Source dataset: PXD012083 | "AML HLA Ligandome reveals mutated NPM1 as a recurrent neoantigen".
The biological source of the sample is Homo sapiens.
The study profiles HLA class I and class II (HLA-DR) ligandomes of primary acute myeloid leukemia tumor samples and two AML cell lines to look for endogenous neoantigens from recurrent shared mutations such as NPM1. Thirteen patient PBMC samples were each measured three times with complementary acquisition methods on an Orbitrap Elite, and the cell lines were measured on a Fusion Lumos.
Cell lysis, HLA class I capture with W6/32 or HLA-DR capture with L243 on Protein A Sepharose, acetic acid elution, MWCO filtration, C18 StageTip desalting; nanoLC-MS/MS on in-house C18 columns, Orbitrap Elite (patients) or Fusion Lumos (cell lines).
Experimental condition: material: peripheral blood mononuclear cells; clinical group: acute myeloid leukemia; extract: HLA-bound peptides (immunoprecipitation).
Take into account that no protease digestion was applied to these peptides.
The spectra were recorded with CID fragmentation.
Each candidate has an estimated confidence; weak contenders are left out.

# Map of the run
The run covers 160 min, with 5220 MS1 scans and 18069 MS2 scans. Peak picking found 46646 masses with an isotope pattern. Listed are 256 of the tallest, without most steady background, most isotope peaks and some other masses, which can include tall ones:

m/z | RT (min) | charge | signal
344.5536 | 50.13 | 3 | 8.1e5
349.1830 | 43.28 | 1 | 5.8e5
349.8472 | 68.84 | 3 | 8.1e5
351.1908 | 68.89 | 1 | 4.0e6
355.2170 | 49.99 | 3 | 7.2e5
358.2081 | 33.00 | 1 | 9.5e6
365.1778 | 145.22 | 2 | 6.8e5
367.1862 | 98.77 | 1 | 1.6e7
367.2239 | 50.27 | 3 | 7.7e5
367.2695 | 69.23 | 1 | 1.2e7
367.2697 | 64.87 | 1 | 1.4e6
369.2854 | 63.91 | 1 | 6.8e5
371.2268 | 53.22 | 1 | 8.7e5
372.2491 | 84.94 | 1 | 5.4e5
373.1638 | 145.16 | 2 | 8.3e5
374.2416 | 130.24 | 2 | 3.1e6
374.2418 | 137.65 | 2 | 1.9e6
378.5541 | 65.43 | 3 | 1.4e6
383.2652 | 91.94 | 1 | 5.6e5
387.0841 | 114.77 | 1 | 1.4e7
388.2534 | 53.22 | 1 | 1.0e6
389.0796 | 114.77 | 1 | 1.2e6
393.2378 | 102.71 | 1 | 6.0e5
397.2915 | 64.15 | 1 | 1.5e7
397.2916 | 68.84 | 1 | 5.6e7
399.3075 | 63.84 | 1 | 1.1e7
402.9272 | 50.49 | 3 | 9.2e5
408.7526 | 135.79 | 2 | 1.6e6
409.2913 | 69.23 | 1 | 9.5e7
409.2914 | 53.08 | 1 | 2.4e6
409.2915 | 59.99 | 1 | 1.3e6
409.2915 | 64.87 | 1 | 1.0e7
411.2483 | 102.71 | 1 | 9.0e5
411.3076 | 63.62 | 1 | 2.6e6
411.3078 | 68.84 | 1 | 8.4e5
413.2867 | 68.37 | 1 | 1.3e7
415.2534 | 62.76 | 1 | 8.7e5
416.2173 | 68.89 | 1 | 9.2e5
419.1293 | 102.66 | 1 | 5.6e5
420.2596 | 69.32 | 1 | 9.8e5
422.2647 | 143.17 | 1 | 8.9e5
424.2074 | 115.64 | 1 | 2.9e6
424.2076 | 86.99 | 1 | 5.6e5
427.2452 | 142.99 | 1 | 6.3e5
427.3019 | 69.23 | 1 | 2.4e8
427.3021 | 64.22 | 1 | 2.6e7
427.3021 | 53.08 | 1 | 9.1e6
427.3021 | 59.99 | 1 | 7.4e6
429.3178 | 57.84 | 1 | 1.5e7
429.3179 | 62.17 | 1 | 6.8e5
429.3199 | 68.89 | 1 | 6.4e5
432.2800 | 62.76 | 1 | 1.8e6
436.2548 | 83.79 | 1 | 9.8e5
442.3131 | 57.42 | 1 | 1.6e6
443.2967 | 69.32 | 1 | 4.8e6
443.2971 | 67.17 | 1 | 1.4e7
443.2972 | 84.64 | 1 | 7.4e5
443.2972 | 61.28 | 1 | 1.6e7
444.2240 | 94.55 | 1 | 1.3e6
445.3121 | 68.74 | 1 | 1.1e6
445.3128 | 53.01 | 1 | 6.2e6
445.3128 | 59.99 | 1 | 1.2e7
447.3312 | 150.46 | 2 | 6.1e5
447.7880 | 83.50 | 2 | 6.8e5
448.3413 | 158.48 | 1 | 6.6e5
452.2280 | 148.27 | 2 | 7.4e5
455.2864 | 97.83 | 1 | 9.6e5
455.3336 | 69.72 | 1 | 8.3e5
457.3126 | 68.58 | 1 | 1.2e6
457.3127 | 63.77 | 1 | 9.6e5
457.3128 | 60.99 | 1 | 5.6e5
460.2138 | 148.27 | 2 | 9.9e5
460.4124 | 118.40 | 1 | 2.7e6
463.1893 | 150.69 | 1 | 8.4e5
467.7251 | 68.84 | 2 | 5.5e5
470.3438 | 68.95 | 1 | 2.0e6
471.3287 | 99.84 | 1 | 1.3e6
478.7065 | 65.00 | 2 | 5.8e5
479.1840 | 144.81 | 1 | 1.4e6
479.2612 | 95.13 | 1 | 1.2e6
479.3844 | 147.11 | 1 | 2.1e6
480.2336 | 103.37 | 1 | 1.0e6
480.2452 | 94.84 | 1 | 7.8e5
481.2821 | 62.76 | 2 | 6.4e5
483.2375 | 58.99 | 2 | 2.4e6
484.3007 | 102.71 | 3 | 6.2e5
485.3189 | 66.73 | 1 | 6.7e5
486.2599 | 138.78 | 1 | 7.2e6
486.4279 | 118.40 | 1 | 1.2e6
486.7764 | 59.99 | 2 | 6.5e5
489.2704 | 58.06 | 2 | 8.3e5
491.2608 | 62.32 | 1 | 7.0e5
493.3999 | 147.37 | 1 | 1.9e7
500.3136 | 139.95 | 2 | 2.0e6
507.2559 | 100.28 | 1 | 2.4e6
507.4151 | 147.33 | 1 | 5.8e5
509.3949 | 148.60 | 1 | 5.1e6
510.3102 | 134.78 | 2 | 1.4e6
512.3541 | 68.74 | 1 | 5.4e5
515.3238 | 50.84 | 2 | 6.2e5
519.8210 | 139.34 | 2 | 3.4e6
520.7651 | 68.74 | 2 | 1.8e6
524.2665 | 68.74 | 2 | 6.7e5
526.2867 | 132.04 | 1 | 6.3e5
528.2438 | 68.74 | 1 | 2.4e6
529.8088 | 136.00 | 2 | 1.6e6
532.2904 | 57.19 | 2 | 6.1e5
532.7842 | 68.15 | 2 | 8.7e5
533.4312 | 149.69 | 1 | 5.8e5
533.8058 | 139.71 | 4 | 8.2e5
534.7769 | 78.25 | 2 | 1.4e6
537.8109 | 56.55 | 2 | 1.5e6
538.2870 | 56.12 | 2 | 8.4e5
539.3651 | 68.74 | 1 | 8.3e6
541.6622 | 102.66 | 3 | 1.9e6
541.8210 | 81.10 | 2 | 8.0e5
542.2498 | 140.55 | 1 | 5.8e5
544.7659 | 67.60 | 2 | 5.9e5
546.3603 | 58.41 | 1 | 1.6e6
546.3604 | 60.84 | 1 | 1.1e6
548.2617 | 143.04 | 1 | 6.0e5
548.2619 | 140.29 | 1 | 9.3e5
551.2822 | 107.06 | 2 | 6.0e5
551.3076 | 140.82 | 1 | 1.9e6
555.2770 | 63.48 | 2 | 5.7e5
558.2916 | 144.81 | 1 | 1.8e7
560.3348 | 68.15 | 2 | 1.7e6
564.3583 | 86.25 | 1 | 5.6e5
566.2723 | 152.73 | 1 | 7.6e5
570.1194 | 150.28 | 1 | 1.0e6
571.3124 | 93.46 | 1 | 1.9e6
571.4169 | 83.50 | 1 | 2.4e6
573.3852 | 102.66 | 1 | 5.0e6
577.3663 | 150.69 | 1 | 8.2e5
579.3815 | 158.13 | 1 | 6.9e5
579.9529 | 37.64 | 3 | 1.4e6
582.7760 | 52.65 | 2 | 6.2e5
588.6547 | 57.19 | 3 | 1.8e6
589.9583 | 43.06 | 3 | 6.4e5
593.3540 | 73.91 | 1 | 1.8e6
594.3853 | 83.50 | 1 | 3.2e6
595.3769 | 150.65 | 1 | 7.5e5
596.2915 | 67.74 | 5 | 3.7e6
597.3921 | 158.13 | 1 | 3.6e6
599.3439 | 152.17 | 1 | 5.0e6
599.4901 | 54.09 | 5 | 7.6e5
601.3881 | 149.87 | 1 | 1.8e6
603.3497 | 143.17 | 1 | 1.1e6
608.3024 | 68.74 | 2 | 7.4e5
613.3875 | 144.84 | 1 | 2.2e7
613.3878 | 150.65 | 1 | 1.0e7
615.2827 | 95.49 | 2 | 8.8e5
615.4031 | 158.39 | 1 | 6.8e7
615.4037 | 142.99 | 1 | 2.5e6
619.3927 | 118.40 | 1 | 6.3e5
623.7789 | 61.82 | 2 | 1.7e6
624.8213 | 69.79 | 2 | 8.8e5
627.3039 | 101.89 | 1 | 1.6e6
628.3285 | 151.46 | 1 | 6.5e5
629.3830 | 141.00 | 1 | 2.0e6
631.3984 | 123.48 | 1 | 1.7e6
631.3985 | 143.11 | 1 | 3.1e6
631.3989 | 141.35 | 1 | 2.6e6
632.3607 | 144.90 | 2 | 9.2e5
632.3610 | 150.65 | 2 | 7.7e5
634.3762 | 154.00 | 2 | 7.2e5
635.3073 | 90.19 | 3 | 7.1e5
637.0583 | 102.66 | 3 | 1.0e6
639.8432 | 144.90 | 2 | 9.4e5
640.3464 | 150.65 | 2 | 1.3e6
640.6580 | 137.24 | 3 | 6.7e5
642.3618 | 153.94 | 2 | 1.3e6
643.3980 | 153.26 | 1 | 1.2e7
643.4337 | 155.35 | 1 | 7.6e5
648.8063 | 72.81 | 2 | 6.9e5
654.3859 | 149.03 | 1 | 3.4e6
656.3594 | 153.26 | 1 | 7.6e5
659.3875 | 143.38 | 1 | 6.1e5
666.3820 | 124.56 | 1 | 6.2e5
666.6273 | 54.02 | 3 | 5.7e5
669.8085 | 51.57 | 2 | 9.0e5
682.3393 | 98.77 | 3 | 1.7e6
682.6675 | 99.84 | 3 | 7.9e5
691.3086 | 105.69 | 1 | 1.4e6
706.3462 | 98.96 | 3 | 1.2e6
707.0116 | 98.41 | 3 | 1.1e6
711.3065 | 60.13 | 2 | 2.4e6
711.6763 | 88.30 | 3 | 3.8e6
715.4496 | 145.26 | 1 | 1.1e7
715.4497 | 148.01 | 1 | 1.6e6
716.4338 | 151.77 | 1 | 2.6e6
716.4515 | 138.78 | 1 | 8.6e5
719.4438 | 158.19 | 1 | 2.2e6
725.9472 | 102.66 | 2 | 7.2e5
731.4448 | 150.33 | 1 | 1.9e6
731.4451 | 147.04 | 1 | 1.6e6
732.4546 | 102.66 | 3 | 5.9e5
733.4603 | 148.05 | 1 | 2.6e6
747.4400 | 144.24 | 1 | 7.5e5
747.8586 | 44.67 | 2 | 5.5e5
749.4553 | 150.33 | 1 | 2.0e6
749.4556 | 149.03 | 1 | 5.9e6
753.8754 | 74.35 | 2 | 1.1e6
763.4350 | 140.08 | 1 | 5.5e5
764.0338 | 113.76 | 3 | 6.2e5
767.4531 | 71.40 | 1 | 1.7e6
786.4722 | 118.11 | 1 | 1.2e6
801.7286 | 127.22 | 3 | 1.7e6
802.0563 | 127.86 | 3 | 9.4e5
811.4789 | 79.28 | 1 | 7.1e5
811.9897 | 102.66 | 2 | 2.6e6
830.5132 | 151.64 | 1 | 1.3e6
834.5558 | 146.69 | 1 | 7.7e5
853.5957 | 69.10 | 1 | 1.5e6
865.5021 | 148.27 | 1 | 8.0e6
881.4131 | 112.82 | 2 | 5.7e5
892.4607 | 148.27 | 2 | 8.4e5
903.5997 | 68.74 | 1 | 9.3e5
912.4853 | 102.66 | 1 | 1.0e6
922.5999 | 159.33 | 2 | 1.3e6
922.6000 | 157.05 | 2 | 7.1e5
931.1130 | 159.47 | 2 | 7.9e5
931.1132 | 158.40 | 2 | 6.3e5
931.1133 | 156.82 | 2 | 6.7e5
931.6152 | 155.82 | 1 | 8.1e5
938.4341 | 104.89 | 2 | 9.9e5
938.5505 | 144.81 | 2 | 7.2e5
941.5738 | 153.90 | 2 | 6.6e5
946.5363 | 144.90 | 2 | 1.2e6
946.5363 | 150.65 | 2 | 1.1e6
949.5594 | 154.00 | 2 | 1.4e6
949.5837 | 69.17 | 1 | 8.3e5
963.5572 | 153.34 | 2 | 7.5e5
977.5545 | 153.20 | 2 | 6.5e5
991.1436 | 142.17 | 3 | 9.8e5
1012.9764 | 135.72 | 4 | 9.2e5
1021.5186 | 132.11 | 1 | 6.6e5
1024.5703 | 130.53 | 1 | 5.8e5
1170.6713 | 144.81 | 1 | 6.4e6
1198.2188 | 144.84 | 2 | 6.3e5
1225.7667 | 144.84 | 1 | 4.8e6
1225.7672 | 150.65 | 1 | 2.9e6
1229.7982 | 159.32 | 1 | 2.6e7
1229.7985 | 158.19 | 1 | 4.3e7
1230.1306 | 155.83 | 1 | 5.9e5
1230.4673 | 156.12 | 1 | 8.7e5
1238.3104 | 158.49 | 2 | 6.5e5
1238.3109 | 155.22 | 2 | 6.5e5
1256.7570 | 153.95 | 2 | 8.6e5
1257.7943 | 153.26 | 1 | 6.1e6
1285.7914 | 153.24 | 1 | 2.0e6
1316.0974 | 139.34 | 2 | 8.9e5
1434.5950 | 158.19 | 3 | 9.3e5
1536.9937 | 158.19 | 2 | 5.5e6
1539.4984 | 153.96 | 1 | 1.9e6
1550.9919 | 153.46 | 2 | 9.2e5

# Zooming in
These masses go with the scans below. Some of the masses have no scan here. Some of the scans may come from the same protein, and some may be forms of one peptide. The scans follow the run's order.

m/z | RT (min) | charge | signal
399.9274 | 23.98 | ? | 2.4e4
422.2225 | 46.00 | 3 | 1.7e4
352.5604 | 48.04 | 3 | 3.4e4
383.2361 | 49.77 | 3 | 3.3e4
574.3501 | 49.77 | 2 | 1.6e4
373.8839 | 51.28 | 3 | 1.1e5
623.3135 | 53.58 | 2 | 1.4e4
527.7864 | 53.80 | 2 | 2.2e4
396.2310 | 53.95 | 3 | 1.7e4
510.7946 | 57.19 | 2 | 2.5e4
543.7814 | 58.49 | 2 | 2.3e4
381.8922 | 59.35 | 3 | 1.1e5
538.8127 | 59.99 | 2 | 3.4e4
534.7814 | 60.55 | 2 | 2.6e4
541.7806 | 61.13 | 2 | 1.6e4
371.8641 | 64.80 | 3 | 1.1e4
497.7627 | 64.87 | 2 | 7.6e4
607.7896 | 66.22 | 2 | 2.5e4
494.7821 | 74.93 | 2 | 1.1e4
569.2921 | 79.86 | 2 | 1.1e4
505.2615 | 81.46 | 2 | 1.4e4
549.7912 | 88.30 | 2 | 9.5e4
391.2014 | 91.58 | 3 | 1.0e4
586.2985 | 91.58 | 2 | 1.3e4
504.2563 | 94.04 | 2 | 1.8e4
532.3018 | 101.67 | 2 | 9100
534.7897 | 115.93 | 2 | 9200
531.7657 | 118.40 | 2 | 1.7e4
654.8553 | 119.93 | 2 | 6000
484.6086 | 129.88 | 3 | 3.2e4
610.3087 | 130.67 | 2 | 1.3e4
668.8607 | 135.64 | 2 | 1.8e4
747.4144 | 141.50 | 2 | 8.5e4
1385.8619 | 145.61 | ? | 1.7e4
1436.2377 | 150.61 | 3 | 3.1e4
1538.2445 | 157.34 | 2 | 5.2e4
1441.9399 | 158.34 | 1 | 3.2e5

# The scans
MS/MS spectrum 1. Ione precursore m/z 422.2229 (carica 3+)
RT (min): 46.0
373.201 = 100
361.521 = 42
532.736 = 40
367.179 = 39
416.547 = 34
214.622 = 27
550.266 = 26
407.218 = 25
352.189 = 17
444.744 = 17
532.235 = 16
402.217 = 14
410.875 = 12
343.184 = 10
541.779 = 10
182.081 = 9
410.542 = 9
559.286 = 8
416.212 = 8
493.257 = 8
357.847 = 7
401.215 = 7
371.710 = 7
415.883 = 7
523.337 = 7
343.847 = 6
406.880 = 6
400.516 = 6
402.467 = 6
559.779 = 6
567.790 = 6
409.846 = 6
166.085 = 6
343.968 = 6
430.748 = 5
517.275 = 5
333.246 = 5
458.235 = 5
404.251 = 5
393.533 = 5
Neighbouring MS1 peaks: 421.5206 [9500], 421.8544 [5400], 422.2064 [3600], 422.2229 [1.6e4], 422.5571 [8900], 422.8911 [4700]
Shortlist: {"RRDFQGKPNF": "highly likely"}
Fragment ions: y1 (166.085), b3++ (214.622), b5++ (352.189), b7++ (444.744), b5-H2O++ (343.184), b9-NH3++ (541.779), prec-H2O+++ (416.212), prec-NH3+++ (416.547)

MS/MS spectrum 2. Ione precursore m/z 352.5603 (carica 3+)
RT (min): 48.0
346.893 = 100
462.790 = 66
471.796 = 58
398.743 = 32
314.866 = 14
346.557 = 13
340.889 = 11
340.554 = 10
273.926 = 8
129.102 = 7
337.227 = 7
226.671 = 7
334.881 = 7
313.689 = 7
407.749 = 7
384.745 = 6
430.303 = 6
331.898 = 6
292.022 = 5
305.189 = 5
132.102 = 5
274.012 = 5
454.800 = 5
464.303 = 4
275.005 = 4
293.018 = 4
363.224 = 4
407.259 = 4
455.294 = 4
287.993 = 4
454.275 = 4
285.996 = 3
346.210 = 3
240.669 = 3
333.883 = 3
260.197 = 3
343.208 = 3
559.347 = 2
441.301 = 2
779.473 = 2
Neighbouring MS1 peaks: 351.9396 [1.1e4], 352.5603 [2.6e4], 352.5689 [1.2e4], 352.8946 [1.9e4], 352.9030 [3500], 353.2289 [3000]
Shortlist: {"RRIAEVAKL": "almost certain"}
Fragment ions: y1 (132.102), y2 (260.197), y4 (430.303), y5 (559.347), b5++ (313.689), b6++ (363.224), b7++ (398.743), b8++ (462.790), b8-NH3++ (454.275), prec-H2O+++ (346.557)

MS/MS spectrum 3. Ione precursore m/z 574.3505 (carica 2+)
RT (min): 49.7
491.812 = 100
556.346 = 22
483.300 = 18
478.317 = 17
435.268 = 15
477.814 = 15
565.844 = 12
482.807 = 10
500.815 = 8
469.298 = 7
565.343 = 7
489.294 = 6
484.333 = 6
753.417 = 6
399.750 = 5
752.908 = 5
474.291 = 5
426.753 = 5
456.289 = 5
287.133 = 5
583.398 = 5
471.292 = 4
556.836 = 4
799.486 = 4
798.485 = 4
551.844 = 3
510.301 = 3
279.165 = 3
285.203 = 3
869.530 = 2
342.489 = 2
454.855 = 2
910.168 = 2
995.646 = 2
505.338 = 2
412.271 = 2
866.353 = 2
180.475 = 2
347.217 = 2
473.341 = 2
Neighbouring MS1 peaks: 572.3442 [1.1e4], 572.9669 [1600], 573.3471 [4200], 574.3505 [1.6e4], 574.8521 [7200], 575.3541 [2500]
Shortlist: {"KRAKVSQALF": "almost certain"}
Fragment ions: y2 (279.165), y9++ (510.301), b2 (285.203), b4 (484.333), b5 (583.398), b7 (798.485), b7++ (399.750), b8 (869.530), b8++ (435.268), b9++ (491.812), b8-NH3++ (426.753), b9-H2O++ (482.807), b9-NH3++ (483.300), prec-H2O++ (565.343), prec-NH3++ (565.844), int SQA (287.133), b7 isotope (799.486)

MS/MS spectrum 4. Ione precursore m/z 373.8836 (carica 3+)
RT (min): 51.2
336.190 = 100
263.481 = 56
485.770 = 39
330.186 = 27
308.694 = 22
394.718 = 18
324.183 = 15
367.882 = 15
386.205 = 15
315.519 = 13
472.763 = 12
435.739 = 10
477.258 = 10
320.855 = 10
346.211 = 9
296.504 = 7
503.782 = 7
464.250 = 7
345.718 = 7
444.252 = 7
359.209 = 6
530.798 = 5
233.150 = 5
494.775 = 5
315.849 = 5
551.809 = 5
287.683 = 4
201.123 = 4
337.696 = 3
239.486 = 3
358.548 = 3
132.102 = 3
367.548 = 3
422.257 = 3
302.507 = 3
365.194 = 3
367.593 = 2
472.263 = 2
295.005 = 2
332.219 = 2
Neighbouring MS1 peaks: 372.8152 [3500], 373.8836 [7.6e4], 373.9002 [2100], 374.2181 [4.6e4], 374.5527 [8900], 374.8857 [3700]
Shortlist: {"RRFRGDVTL": "almost certain"}
Fragment ions: y1 (132.102), y2 (233.150), y3 (332.219), b4++ (308.694), b6++ (394.718), b7++ (444.252), b8++ (494.775), b6-NH3++ (386.205), b7-NH3++ (435.739), b8-H2O++ (485.770), prec-H2O+++ (367.882)

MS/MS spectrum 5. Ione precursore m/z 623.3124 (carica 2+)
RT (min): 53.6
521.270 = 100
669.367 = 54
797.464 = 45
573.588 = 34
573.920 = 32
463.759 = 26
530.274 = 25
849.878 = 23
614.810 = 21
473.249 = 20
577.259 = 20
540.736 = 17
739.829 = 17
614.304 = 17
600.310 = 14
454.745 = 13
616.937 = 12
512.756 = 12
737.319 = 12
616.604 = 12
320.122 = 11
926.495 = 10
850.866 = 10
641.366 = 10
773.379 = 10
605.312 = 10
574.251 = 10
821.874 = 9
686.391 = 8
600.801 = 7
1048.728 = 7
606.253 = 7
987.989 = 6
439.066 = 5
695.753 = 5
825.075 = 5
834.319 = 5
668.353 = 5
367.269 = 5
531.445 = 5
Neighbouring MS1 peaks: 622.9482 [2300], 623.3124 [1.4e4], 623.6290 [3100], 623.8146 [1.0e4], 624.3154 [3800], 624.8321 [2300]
Shortlist: {"RTNTPVKEDW": "almost certain"}
Fragment ions: y2 (320.122), y4 (577.259), y6 (773.379), b4 (473.249), b6 (669.367), b7 (797.464), b8 (926.495), b8++ (463.759), b9++ (521.270), b8-H2O++ (454.745), b9-NH3++ (512.756), prec-H2O++ (614.304), prec-NH3++ (614.810)

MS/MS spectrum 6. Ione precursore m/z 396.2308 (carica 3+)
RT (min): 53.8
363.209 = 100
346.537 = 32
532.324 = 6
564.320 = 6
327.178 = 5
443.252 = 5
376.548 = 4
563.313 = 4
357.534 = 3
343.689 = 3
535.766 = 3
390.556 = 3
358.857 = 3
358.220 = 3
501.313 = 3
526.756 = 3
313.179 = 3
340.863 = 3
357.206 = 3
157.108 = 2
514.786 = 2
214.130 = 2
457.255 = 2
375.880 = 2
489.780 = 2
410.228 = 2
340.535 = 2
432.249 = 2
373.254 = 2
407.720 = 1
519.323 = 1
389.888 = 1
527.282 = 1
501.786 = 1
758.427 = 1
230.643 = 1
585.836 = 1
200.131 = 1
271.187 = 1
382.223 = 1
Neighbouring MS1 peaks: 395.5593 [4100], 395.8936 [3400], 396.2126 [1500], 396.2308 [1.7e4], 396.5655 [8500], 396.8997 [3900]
Shortlist: {"RRFPEQVRV": "highly likely"}
Fragment ions: y3 (373.254), y4 (501.313), b2++ (157.108), b3++ (230.643), b5++ (343.689), b6++ (407.720), b7++ (457.255), b3-NH3 (443.252), prec-NH3+++ (390.556)

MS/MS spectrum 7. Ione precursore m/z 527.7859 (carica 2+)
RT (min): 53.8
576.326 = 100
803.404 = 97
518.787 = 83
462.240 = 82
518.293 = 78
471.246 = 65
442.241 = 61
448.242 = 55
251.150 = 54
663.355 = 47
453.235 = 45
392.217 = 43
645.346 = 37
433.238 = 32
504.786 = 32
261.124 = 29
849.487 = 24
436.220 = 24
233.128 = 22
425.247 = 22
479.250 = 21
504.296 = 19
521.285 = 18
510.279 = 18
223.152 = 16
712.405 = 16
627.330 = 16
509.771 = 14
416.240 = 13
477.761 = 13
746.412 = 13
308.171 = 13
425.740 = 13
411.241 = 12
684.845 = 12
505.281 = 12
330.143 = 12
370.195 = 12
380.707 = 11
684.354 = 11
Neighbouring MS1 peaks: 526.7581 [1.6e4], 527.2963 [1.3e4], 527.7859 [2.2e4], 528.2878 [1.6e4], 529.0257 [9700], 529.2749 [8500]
Shortlist: {"ARYGKSPYL": "almost certain"}
Fragment ions: y3 (392.217), y4 (479.250), b5 (576.326), b6 (663.355), b7++ (380.707), b8++ (462.240), b6-H2O (645.346), b8-H2O++ (453.235), prec-H2O++ (518.787), int YGKS (436.220)

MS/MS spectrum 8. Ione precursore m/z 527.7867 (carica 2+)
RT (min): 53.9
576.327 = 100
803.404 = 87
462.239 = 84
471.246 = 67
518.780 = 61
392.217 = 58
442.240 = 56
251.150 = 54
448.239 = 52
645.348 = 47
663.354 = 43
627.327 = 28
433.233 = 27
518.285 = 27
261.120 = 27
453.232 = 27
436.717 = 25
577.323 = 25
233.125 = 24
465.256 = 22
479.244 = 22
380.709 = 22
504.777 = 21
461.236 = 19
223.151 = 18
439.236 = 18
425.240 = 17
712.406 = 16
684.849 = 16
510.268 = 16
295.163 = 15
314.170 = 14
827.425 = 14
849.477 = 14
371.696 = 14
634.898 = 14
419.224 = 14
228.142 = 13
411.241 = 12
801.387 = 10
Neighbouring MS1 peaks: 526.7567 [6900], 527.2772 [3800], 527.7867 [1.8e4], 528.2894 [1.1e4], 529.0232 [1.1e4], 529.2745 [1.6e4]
Same precursor as scan 7 and at about the same time. Recurring here: that scan's b5, b6, b7++, b8++, y3 and y4.
Shortlist: {"ARYGKSPYL": "almost certain"}
Fragment ions: y2 (295.163), y3 (392.217), y4 (479.244), y7 (827.425), b2 (228.142), b4 (448.239), b5 (576.327), b6 (663.354), b7++ (380.709), b8++ (462.239), y4-H2O (461.236), b6-H2O (645.348), b8-H2O++ (453.232), prec-H2O++ (518.780), int PY (261.120)

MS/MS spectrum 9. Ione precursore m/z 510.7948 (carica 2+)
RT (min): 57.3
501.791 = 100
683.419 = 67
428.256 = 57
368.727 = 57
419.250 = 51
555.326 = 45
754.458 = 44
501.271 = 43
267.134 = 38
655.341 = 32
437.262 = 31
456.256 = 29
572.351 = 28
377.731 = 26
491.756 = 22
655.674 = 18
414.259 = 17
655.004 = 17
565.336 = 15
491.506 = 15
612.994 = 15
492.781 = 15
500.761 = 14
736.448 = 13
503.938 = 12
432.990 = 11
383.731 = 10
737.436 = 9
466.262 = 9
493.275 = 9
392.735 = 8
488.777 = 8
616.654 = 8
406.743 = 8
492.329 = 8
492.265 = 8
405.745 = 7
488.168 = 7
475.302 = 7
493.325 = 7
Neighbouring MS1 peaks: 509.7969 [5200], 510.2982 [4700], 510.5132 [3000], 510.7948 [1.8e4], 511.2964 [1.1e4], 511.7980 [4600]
Shortlist: {"ARVEVKATF": "almost certain"}
Fragment ions: y2 (267.134), y4 (466.262), y5 (565.336), b4 (456.256), b5 (555.326), b6 (683.419), b7 (754.458), b7++ (377.731), b8++ (428.256), b7-H2O (736.448), b7-NH3 (737.436), b7-H2O++ (368.727), b8-H2O++ (419.250), prec-H2O++ (501.791)

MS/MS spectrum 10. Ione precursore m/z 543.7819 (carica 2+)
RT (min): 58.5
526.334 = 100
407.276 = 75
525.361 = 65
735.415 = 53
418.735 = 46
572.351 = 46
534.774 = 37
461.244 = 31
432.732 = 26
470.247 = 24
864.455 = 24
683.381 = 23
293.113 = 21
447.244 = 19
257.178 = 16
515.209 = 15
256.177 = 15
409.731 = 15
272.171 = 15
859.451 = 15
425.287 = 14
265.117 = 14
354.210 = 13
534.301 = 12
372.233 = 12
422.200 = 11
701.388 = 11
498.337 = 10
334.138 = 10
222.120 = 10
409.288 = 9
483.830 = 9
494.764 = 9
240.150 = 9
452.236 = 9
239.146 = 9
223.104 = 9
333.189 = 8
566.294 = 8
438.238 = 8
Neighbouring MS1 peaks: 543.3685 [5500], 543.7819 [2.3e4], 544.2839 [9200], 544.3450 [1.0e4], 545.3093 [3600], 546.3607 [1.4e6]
Shortlist: {"RSKTVYEGF": "almost certain"}
Fragment ions: y2 (223.104), y4 (515.209), b3 (372.233), b5 (572.351), b6 (735.415), b7 (864.455), b7++ (432.732), b8++ (461.244), y3-H2O (334.138), b8-H2O++ (452.236), prec-H2O++ (534.774)

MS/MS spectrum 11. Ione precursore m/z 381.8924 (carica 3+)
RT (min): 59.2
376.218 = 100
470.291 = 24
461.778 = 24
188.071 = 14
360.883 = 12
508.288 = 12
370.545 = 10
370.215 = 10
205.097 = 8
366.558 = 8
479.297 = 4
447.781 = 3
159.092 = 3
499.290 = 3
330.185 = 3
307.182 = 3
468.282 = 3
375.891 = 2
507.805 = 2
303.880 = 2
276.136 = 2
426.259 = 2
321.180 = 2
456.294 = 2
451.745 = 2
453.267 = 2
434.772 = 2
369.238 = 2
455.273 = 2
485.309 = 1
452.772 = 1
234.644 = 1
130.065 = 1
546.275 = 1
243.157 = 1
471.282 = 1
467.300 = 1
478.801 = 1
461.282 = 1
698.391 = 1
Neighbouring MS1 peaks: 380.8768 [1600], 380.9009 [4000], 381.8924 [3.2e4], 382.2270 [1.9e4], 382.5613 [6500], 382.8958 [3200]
Shortlist: {"KLKDIRNAW": "almost certain"}
Fragment ions: y1 (205.097), y2 (276.136), y4 (546.275), y5++ (330.185), y7++ (451.745), y8++ (508.288), b4 (485.309), b4++ (243.157), b7++ (434.772), b8++ (470.291), b4-H2O (467.300), b4-NH3 (468.282), b4-NH3++ (234.644), b6-NH3++ (369.238), b7-NH3++ (426.259), b8-H2O++ (461.282), b8-NH3++ (461.778), prec-H2O+++ (375.891), prec-NH3+++ (376.218), int IRNA (455.273), imm(W) (159.092)

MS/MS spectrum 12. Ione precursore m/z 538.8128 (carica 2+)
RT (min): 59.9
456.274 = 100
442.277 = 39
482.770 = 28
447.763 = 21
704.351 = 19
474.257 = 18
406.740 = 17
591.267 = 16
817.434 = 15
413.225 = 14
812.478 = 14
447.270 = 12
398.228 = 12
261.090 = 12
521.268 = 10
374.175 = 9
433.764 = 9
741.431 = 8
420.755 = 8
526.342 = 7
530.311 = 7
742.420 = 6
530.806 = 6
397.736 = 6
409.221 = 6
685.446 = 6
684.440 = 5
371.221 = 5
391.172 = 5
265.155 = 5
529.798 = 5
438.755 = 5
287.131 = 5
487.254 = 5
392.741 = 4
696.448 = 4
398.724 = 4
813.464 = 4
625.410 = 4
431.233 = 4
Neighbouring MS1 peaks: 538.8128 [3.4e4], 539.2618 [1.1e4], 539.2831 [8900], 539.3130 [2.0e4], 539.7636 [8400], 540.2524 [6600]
Shortlist: {"KRAGISQAVF": "highly likely"}
Fragment ions: y2 (265.155), b5 (526.342), b7 (741.431), b7++ (371.221), b8 (812.478), b8++ (406.740), b9++ (456.274), y7-NH3 (704.351), b8-H2O++ (397.736), b8-NH3++ (398.228), b9-H2O++ (447.270), b9-NH3++ (447.763)

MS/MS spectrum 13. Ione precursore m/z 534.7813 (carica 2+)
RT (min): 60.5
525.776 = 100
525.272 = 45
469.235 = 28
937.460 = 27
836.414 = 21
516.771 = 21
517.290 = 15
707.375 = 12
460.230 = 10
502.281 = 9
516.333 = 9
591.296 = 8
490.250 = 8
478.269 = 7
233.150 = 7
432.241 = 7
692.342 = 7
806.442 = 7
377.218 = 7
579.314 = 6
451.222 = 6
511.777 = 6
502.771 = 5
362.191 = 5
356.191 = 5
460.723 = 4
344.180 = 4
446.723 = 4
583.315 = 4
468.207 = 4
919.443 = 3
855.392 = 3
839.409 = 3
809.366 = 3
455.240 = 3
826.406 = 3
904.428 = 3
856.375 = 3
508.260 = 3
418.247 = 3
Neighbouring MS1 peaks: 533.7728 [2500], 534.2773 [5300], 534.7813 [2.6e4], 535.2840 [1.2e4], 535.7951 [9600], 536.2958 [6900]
Shortlist: {"KTFTTQETI": "almost certain"}
Fragment ions: y2 (233.150), y3 (362.191), y4 (490.250), y5 (591.296), y6 (692.342), y7 (839.409), b3 (377.218), b4 (478.269), b5 (579.314), b6 (707.375), b7 (836.414), b8 (937.460), b8++ (469.235), y3-H2O (344.180), b8-H2O (919.443), b8-H2O++ (460.230), b8-NH3++ (460.723), prec-H2O++ (525.776)

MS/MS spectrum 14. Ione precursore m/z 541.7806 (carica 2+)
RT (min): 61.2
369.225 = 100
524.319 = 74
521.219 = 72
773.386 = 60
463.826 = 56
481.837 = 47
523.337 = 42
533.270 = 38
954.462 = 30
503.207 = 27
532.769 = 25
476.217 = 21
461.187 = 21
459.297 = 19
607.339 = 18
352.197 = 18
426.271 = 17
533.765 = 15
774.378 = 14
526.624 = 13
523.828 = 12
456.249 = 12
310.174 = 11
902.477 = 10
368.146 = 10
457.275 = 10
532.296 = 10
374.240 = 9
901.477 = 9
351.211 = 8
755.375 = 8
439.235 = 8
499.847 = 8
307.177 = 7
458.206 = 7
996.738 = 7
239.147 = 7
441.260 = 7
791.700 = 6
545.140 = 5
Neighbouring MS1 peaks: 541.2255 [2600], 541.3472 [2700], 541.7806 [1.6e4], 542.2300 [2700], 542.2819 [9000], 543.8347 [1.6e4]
Shortlist: {"KSMEPSLKY": "almost certain"}
Fragment ions: y2 (310.174), y5 (607.339), y8 (954.462), b4 (476.217), b7 (773.386), b8 (901.477), b4-H2O (458.206), b7-H2O (755.375), prec-H2O++ (532.769), prec-NH3++ (533.270), int PSLK (426.271)

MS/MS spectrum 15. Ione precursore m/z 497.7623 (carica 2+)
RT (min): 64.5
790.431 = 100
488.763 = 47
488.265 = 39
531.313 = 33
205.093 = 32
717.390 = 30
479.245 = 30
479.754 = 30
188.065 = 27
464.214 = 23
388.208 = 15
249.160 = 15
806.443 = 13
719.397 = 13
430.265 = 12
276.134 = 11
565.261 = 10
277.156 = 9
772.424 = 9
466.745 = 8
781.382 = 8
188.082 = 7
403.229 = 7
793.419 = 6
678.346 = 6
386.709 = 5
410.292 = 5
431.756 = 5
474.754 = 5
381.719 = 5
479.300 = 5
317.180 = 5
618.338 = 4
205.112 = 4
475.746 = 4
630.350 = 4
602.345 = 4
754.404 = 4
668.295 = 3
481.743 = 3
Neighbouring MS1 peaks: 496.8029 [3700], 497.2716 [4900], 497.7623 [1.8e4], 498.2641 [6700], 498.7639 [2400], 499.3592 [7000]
Shortlist: {"TSKITSTAW": "almost certain"}
Fragment ions: y2 (276.134), y4 (464.214), y5 (565.261), y6 (678.346), y7 (806.443), b3 (317.180), b4 (430.265), b5 (531.313), b6 (618.338), b7 (719.397), b8 (790.431), b8-H2O (772.424), b8-H2O++ (386.709), prec-H2O++ (488.763)

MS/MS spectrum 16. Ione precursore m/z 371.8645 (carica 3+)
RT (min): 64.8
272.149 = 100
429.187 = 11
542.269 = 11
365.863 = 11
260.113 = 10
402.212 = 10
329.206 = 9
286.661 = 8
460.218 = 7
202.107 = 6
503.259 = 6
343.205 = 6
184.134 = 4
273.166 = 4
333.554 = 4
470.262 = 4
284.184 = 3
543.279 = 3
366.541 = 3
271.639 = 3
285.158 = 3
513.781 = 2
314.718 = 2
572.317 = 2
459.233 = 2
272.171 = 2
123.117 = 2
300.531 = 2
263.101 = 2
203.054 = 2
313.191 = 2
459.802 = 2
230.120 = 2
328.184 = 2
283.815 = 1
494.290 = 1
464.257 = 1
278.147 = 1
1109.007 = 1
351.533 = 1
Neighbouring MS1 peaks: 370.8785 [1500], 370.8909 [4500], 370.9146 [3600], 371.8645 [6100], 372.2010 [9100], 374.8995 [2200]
Shortlist: {"SSRQIISHW": "almost certain"}
Fragment ions: y3 (429.187), y4 (542.269), y4++ (271.639), y5++ (328.184), y7++ (470.262), y8++ (513.781), b4 (459.233), b4++ (230.120), b5 (572.317), b5++ (286.661), b6++ (343.205), b5-NH3++ (278.147), prec-H2O+++ (365.863)

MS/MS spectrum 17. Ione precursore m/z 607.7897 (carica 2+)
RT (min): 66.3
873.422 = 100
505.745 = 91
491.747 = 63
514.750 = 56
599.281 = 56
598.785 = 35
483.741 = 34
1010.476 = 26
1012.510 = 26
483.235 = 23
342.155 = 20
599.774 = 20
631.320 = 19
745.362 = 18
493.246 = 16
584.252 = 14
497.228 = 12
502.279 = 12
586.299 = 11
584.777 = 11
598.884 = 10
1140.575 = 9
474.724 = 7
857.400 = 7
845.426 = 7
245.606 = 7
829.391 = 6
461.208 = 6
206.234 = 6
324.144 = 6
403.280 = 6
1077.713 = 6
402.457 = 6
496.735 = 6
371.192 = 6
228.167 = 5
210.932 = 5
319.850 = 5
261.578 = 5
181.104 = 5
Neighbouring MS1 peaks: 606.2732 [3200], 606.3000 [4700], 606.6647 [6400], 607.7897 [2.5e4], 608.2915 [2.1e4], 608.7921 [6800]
Shortlist: {"RTLMENQHW": "almost certain"}
Fragment ions: y2 (342.155), y4 (584.252), b4 (502.279), b5 (631.320), b6 (745.362), b7 (873.422), b8 (1010.476), b8++ (505.745), y2-H2O (324.144), b8-H2O++ (496.735), b8-NH3++ (497.228), a7 (845.426), prec-H2O++ (598.785), prec-NH3++ (599.281)

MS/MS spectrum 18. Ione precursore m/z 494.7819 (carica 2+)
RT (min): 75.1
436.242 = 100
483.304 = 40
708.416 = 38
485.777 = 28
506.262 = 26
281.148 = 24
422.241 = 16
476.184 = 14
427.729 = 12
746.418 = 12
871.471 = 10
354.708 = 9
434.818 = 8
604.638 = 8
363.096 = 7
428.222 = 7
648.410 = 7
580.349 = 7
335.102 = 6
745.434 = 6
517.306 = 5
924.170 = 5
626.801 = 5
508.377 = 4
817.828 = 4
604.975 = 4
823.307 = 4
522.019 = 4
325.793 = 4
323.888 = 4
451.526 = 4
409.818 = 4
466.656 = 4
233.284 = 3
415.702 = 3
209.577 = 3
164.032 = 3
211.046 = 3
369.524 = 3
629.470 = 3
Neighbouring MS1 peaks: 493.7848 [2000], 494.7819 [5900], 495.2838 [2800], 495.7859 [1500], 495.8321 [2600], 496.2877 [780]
Shortlist: {"VRNLPQYV": "more likely than not"}
Fragment ions: y2 (281.148), y4 (506.262), b4 (483.304), b5 (580.349), b6 (708.416), b6++ (354.708), b7 (871.471), b7++ (436.242), b7-NH3++ (427.729), prec-H2O++ (485.777)

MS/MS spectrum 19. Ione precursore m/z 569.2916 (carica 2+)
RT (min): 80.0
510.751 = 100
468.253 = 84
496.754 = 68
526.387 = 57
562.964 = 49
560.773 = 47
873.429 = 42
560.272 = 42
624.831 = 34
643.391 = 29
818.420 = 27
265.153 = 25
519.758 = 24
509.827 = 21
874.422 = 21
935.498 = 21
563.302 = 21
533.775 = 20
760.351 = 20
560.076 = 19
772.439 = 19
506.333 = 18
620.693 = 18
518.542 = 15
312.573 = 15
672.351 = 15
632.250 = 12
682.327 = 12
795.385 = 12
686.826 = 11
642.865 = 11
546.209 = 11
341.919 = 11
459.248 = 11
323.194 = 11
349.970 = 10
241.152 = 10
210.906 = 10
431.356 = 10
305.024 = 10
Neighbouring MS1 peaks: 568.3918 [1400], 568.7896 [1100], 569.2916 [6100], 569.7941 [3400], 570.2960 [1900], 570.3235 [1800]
Shortlist: {"AMYEHKIFV": "almost certain"}
Fragment ions: y2 (265.153), y4 (506.333), y5 (643.391), y6 (772.439), y7 (935.498), y7++ (468.253), y8++ (533.775), b5 (632.250), b6 (760.351), b7 (873.429), b8++ (510.751), y7-H2O++ (459.248), prec-NH3++ (560.773)

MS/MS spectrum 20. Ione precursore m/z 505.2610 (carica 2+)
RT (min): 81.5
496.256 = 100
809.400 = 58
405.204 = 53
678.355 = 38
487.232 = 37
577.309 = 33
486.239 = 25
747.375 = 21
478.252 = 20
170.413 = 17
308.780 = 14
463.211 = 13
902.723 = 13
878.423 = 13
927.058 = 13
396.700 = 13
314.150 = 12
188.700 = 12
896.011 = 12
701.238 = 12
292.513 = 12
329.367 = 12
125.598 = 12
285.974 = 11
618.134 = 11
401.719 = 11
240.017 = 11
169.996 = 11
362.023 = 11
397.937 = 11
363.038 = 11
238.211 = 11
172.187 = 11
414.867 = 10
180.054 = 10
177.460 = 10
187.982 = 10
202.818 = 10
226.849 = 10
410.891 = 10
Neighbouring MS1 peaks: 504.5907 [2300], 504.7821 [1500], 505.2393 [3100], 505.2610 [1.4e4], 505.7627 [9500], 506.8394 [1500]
Shortlist: {"VTMTASRML": "almost certain"}
Fragment ions: y5 (577.309), y6 (678.355), y7 (809.400), y7++ (405.204), b7 (747.375), b8 (878.423), b3-H2O (314.150), b5-H2O (486.239), prec-H2O++ (496.256)

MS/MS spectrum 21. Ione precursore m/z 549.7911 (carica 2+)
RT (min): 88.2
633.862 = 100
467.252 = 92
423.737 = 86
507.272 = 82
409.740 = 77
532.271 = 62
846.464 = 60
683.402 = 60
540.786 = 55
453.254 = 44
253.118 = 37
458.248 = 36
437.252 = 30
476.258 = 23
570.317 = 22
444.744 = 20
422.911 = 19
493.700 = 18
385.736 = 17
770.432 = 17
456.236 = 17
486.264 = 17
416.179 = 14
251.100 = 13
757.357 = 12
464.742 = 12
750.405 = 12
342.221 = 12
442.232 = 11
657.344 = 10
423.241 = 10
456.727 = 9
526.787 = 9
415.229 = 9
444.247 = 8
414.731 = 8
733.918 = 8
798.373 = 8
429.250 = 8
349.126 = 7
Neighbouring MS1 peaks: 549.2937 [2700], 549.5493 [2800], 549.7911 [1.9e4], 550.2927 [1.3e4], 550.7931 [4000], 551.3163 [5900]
Shortlist: {"GRKPMLYSF": "almost certain"}
Fragment ions: y2 (253.118), y3 (416.179), y6 (757.357), b3 (342.221), b5 (570.317), b6 (683.402), b7 (846.464), b7++ (423.737), b8++ (467.252), b7-H2O++ (414.731), b8-H2O++ (458.248), prec-H2O++ (540.786), int YS (251.100), b7-H2O++ isotope (415.229)

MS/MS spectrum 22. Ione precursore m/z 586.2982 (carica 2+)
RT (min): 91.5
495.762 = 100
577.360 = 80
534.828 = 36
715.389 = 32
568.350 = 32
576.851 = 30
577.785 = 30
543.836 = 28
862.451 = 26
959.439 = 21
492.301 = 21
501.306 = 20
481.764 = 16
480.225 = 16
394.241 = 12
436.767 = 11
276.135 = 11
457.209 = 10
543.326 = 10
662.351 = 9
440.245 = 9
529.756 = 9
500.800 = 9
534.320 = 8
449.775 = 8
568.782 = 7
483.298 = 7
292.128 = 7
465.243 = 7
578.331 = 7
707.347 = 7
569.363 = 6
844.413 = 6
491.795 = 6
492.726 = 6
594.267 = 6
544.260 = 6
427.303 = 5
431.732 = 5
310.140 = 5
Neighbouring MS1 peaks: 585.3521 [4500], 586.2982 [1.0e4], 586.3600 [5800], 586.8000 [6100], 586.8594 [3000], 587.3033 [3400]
Shortlist: {"IVDHIHFQY": "almost certain"}
Fragment ions: y2 (310.140), y3 (457.209), y4 (594.267), y5 (707.347), y6 (844.413), y7 (959.439), y7++ (480.225), y8++ (529.756), b4 (465.243), b5 (578.331), b6 (715.389), b7 (862.451), b7++ (431.732), b8++ (495.762), y2-H2O (292.128), prec-NH3++ (577.785), int FQ (276.135)

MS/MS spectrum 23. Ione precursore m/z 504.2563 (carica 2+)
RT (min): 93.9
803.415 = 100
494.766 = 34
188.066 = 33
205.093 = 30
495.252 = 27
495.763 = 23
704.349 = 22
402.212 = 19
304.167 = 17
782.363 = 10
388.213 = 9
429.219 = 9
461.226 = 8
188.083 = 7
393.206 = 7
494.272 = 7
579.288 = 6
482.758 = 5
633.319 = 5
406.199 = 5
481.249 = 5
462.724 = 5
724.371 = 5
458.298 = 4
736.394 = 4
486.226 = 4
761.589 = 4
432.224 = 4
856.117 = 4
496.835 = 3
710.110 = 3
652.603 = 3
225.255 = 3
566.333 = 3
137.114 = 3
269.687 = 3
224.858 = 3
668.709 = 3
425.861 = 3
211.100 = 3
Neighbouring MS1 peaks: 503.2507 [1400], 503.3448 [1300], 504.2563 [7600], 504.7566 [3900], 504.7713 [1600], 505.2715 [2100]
Shortlist: {"GSQRFGAVW": "almost certain"}
Fragment ions: y1 (205.093), y2 (304.167), y4 (432.224), y5 (579.288), b4 (429.219), b6 (633.319), b7 (704.349), b8 (803.415), b8++ (402.212), b8-H2O++ (393.206), prec-H2O++ (495.252)

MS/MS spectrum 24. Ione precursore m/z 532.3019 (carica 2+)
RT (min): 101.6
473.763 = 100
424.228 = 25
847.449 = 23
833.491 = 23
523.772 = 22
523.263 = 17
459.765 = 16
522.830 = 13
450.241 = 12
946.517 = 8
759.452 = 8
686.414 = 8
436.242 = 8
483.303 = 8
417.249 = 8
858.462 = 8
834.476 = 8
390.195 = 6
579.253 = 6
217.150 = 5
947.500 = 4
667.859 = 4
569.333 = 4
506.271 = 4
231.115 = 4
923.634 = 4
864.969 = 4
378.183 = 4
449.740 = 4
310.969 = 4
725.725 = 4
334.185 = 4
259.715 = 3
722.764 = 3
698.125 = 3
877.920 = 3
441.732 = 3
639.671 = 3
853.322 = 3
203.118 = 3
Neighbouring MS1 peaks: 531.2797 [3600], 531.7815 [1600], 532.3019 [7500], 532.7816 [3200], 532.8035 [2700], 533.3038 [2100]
Shortlist: {"VMFGGKQVVV": "highly likely"}
Fragment ions: y7 (686.414), y8 (833.491), y8++ (417.249), b2 (231.115), b3 (378.183), b8 (847.449), b8++ (424.228), b9 (946.517), b9++ (473.763), y9-NH3 (947.500), a2 (203.118)

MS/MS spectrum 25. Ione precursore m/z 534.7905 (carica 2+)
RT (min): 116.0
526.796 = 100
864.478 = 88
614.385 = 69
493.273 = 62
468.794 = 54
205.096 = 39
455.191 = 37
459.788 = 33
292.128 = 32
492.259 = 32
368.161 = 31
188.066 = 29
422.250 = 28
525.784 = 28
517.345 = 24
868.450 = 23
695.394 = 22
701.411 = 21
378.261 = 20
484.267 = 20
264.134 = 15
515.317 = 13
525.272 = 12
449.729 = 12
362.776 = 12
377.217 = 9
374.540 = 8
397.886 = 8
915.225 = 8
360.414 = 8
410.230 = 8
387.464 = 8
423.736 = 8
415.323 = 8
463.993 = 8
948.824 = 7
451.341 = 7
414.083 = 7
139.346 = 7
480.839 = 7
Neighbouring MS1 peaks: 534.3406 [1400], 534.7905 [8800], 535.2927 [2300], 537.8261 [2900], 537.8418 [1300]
Shortlist: {"SIKSVVSYW": "almost certain"}
Fragment ions: y1 (205.096), y2 (368.161), y3 (455.191), y7 (868.450), b5 (515.317), b6 (614.385), b7 (701.411), b8 (864.478), b8-H2O++ (423.736), prec-H2O++ (525.784)

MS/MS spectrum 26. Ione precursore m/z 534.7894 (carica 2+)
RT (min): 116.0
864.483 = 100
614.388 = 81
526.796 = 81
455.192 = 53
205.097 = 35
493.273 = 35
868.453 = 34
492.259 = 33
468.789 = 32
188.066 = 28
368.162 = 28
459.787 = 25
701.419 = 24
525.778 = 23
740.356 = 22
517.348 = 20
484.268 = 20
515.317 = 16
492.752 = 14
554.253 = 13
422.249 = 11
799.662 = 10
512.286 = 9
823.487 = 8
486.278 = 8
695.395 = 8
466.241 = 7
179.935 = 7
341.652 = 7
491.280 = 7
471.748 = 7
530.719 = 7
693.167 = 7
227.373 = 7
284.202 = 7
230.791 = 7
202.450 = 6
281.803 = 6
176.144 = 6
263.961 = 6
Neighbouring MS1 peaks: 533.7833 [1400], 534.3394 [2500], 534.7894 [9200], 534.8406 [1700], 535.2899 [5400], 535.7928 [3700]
The same precursor as scan 25 and at about the same time. The peaks in common include that scan's b5, b6, b7, b8, y1, y2, y3 and y7.
Shortlist: {"SIKSVVSYW": "almost certain"}
Fragment ions: y1 (205.097), y2 (368.162), y3 (455.192), y4 (554.253), y6 (740.356), y7 (868.453), y8++ (491.280), b5 (515.317), b6 (614.388), b7 (701.419), b8 (864.483), prec-H2O++ (525.778)

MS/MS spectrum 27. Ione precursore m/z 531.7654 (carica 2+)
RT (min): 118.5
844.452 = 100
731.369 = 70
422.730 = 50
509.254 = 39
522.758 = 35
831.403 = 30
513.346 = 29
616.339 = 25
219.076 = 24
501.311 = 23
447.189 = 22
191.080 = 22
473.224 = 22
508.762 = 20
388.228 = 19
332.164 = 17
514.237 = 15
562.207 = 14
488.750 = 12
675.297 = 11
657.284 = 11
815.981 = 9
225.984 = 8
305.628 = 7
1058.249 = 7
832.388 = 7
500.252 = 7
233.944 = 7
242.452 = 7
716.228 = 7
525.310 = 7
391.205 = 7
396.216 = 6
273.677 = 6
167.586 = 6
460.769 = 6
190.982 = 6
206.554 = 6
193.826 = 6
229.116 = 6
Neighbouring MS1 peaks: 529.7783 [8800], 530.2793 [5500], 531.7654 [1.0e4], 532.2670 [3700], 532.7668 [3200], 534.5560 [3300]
Shortlist: {"SMLDDLRNV": "almost certain"}
Fragment ions: y3 (388.228), y4 (501.311), y5 (616.339), y6 (731.369), y7 (844.452), y7++ (422.730), b2 (219.076), b3 (332.164), b4 (447.189), b5 (562.207), b6 (675.297), b7 (831.403), b8++ (473.224), b6-H2O (657.284), prec-H2O++ (522.758), int LD (229.116)

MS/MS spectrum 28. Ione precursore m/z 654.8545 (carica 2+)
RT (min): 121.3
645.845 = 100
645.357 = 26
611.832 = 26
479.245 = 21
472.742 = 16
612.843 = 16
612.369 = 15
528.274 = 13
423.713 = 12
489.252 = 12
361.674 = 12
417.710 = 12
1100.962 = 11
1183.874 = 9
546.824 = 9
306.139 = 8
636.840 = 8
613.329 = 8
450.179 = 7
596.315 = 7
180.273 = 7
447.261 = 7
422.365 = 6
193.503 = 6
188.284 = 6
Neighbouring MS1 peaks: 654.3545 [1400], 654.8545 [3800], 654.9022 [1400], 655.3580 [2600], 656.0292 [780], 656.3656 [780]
Shortlist: unassigned

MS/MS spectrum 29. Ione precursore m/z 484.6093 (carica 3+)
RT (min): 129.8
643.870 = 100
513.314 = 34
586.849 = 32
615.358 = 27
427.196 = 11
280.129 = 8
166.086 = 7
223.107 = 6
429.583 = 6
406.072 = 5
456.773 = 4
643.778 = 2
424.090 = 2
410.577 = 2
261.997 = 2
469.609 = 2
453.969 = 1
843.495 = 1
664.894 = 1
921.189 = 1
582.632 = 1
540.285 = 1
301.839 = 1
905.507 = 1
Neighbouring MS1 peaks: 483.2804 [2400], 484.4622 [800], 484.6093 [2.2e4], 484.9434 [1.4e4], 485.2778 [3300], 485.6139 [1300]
Shortlist: {"SRNLRTALIFGGF": "highly likely"}
Fragment ions: y1 (166.086), y2 (223.107), y3 (280.129), y4 (427.196), y5 (540.285), b8++ (456.773), b9++ (513.314), b10++ (586.849), b11++ (615.358), b12++ (643.870)

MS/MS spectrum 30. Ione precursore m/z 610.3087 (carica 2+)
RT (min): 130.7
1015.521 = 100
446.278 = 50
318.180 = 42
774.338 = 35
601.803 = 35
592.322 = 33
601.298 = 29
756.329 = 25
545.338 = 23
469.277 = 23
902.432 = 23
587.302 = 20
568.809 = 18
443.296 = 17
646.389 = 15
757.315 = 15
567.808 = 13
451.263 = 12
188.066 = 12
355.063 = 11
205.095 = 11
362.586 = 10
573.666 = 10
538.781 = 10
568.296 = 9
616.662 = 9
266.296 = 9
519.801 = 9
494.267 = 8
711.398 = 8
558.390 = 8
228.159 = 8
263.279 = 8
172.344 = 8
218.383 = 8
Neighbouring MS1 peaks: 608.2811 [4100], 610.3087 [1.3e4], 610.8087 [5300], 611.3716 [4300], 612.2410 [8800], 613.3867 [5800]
Shortlist: {"GSWDQTVKLW": "almost certain"}
Fragment ions: y1 (205.095), y2 (318.180), y3 (446.278), y4 (545.338), y5 (646.389), b7 (774.338), b8 (902.432), b9 (1015.521), b7-H2O (756.329), b7-NH3 (757.315), prec-H2O++ (601.298), prec-NH3++ (601.803)

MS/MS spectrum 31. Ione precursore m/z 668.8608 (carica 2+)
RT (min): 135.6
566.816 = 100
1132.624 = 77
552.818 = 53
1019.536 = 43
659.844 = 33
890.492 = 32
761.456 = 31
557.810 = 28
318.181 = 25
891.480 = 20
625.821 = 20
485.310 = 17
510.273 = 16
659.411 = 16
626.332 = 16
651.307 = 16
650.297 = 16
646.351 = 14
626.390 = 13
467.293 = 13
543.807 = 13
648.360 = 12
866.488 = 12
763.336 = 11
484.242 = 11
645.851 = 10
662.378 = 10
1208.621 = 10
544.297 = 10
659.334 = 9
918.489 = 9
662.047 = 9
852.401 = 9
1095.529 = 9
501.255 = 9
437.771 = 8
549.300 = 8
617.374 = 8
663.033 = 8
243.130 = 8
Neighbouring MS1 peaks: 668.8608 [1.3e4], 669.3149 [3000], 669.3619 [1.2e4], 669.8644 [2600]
Shortlist: {"KIKDYLEELW": "almost certain"}
Fragment ions: y2 (318.181), y6 (852.401), y8 (1095.529), y9 (1208.621), b4 (485.310), b5 (648.360), b6 (761.456), b7 (890.492), b8 (1019.536), b8++ (510.273), b9 (1132.624), b9++ (566.816), b4-H2O (467.293), b9-H2O++ (557.810), prec-H2O++ (659.844)

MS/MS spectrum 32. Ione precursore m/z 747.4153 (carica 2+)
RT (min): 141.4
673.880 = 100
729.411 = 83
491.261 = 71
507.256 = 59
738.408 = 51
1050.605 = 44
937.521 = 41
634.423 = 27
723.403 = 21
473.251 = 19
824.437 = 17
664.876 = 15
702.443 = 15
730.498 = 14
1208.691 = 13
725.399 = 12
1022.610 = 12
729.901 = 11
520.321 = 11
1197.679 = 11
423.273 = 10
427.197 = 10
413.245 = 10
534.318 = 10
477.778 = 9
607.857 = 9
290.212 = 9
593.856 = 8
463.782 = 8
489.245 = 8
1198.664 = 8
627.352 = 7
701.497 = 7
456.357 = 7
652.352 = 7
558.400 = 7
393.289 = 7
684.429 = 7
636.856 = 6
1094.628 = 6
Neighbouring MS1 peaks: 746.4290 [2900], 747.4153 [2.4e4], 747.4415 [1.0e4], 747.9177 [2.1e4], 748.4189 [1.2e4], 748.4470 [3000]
Compared with scan 29, the neutral mass is about 42.01 Da heavier. The peaks in common include scan 29's y4. Shifted by that mass, divided by the ion's charge: that scan's b8++ to 477.778, b9++ to 534.318, b10++ to 607.857, b12++ to 664.876.
Shortlist: {"[+42.0106]-SRNLRTALIFGGF": "almost certain"}
Fragment ions: y4 (427.197), y10 (1094.628), y11 (1208.691), b8++ (477.778), b9++ (534.318), b10++ (607.857), b12++ (664.876), y12-H2O++ (673.880), b5-NH3 (652.352), b7-NH3 (824.437), b8-NH3 (937.521), b9-NH3 (1050.605), b10-NH3 (1197.679), b11-H2O++ (627.352), prec-H2O++ (738.408)

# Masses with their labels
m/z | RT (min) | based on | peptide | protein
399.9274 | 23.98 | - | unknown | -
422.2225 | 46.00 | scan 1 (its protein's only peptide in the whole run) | RRDFQGKPNF | GUCY1A1 (rests on one peptide)
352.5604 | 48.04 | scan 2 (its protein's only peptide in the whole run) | RRIAEVAKL | PAPSS1 (or a close relative) (rests on one peptide)
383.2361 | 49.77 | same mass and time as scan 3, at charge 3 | KRAKVSQALF | SATB1 (or a close relative)
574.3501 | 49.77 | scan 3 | KRAKVSQALF | SATB1 (or a close relative)
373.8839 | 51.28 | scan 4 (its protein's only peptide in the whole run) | RRFRGDVTL | TRIM11 (rests on one peptide)
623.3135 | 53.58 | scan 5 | RTNTPVKEDW | GTF2I
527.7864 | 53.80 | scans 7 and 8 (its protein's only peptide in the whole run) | ARYGKSPYL | GDI1 (or a close relative) (rests on one peptide)
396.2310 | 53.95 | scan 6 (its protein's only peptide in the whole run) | RRFPEQVRV | PGS1 (rests on one peptide)
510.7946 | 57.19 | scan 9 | ARVEVKATF | DDX12P
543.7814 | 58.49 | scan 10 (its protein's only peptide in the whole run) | RSKTVYEGF | FANCL (rests on one peptide)
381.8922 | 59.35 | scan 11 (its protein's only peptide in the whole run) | KLKDIRNAW | MRTO4 (rests on one peptide)
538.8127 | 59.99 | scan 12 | KRAGISQAVF | SATB1
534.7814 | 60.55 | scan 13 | KTFTTQETI | GPI
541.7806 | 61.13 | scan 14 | KSMEPSLKY | NCKAP1L
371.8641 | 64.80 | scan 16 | SSRQIISHW | EP300 (or a close relative)
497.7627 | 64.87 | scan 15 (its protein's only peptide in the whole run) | TSKITSTAW | FBXL5 (rests on one peptide)
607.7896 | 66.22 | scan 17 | RTLMENQHW | SETX
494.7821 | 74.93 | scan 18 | VRNLPQYV (uncertain) | NONO, if the peptide is right
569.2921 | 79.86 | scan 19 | AMYEHKIFV | GPI
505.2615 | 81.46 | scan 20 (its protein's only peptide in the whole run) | VTMTASRML | PEF1 (rests on one peptide)
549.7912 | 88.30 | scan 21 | GRKPMLYSF | CPT1A
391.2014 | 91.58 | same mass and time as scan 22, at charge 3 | IVDHIHFQY | ALG8
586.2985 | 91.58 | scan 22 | IVDHIHFQY | ALG8
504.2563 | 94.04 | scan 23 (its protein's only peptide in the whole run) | GSQRFGAVW | GANAB (rests on one peptide)
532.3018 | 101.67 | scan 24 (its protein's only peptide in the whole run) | VMFGGKQVVV | AHCYL1 (rests on one peptide)
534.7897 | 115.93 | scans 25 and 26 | SIKSVVSYW | RANBP2 (or a close relative)
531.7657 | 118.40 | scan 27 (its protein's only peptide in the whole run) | SMLDDLRNV | ITGB2 (rests on one peptide)
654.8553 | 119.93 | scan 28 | unknown | -
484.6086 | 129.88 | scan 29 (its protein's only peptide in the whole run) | SRNLRTALIFGGF | SMIM20 (rests on one peptide)
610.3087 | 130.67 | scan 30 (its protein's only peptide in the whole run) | GSWDQTVKLW | BUB3 (or a close relative) (rests on one peptide)
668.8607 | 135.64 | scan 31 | KIKDYLEELW | RNF213
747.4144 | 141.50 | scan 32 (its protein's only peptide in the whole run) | [+42.0106]-SRNLRTALIFGGF | SMIM20 (rests on one peptide)
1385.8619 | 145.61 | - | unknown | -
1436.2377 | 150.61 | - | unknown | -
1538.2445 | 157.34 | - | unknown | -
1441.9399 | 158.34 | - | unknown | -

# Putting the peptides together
- Scans 3 and 12: 2 peptides of DNA-binding protein SATB1 (SATB1, Q01826). These scans cover residues 384-393 and 507-516 of its 763 residues. 1 of the peptides could also come from a close relative.
- Scans 13 and 19: 2 peptides of Glucose-6-phosphate isomerase (GPI, P06744). These scans cover residues 211-219 and 492-500 of its 558 residues.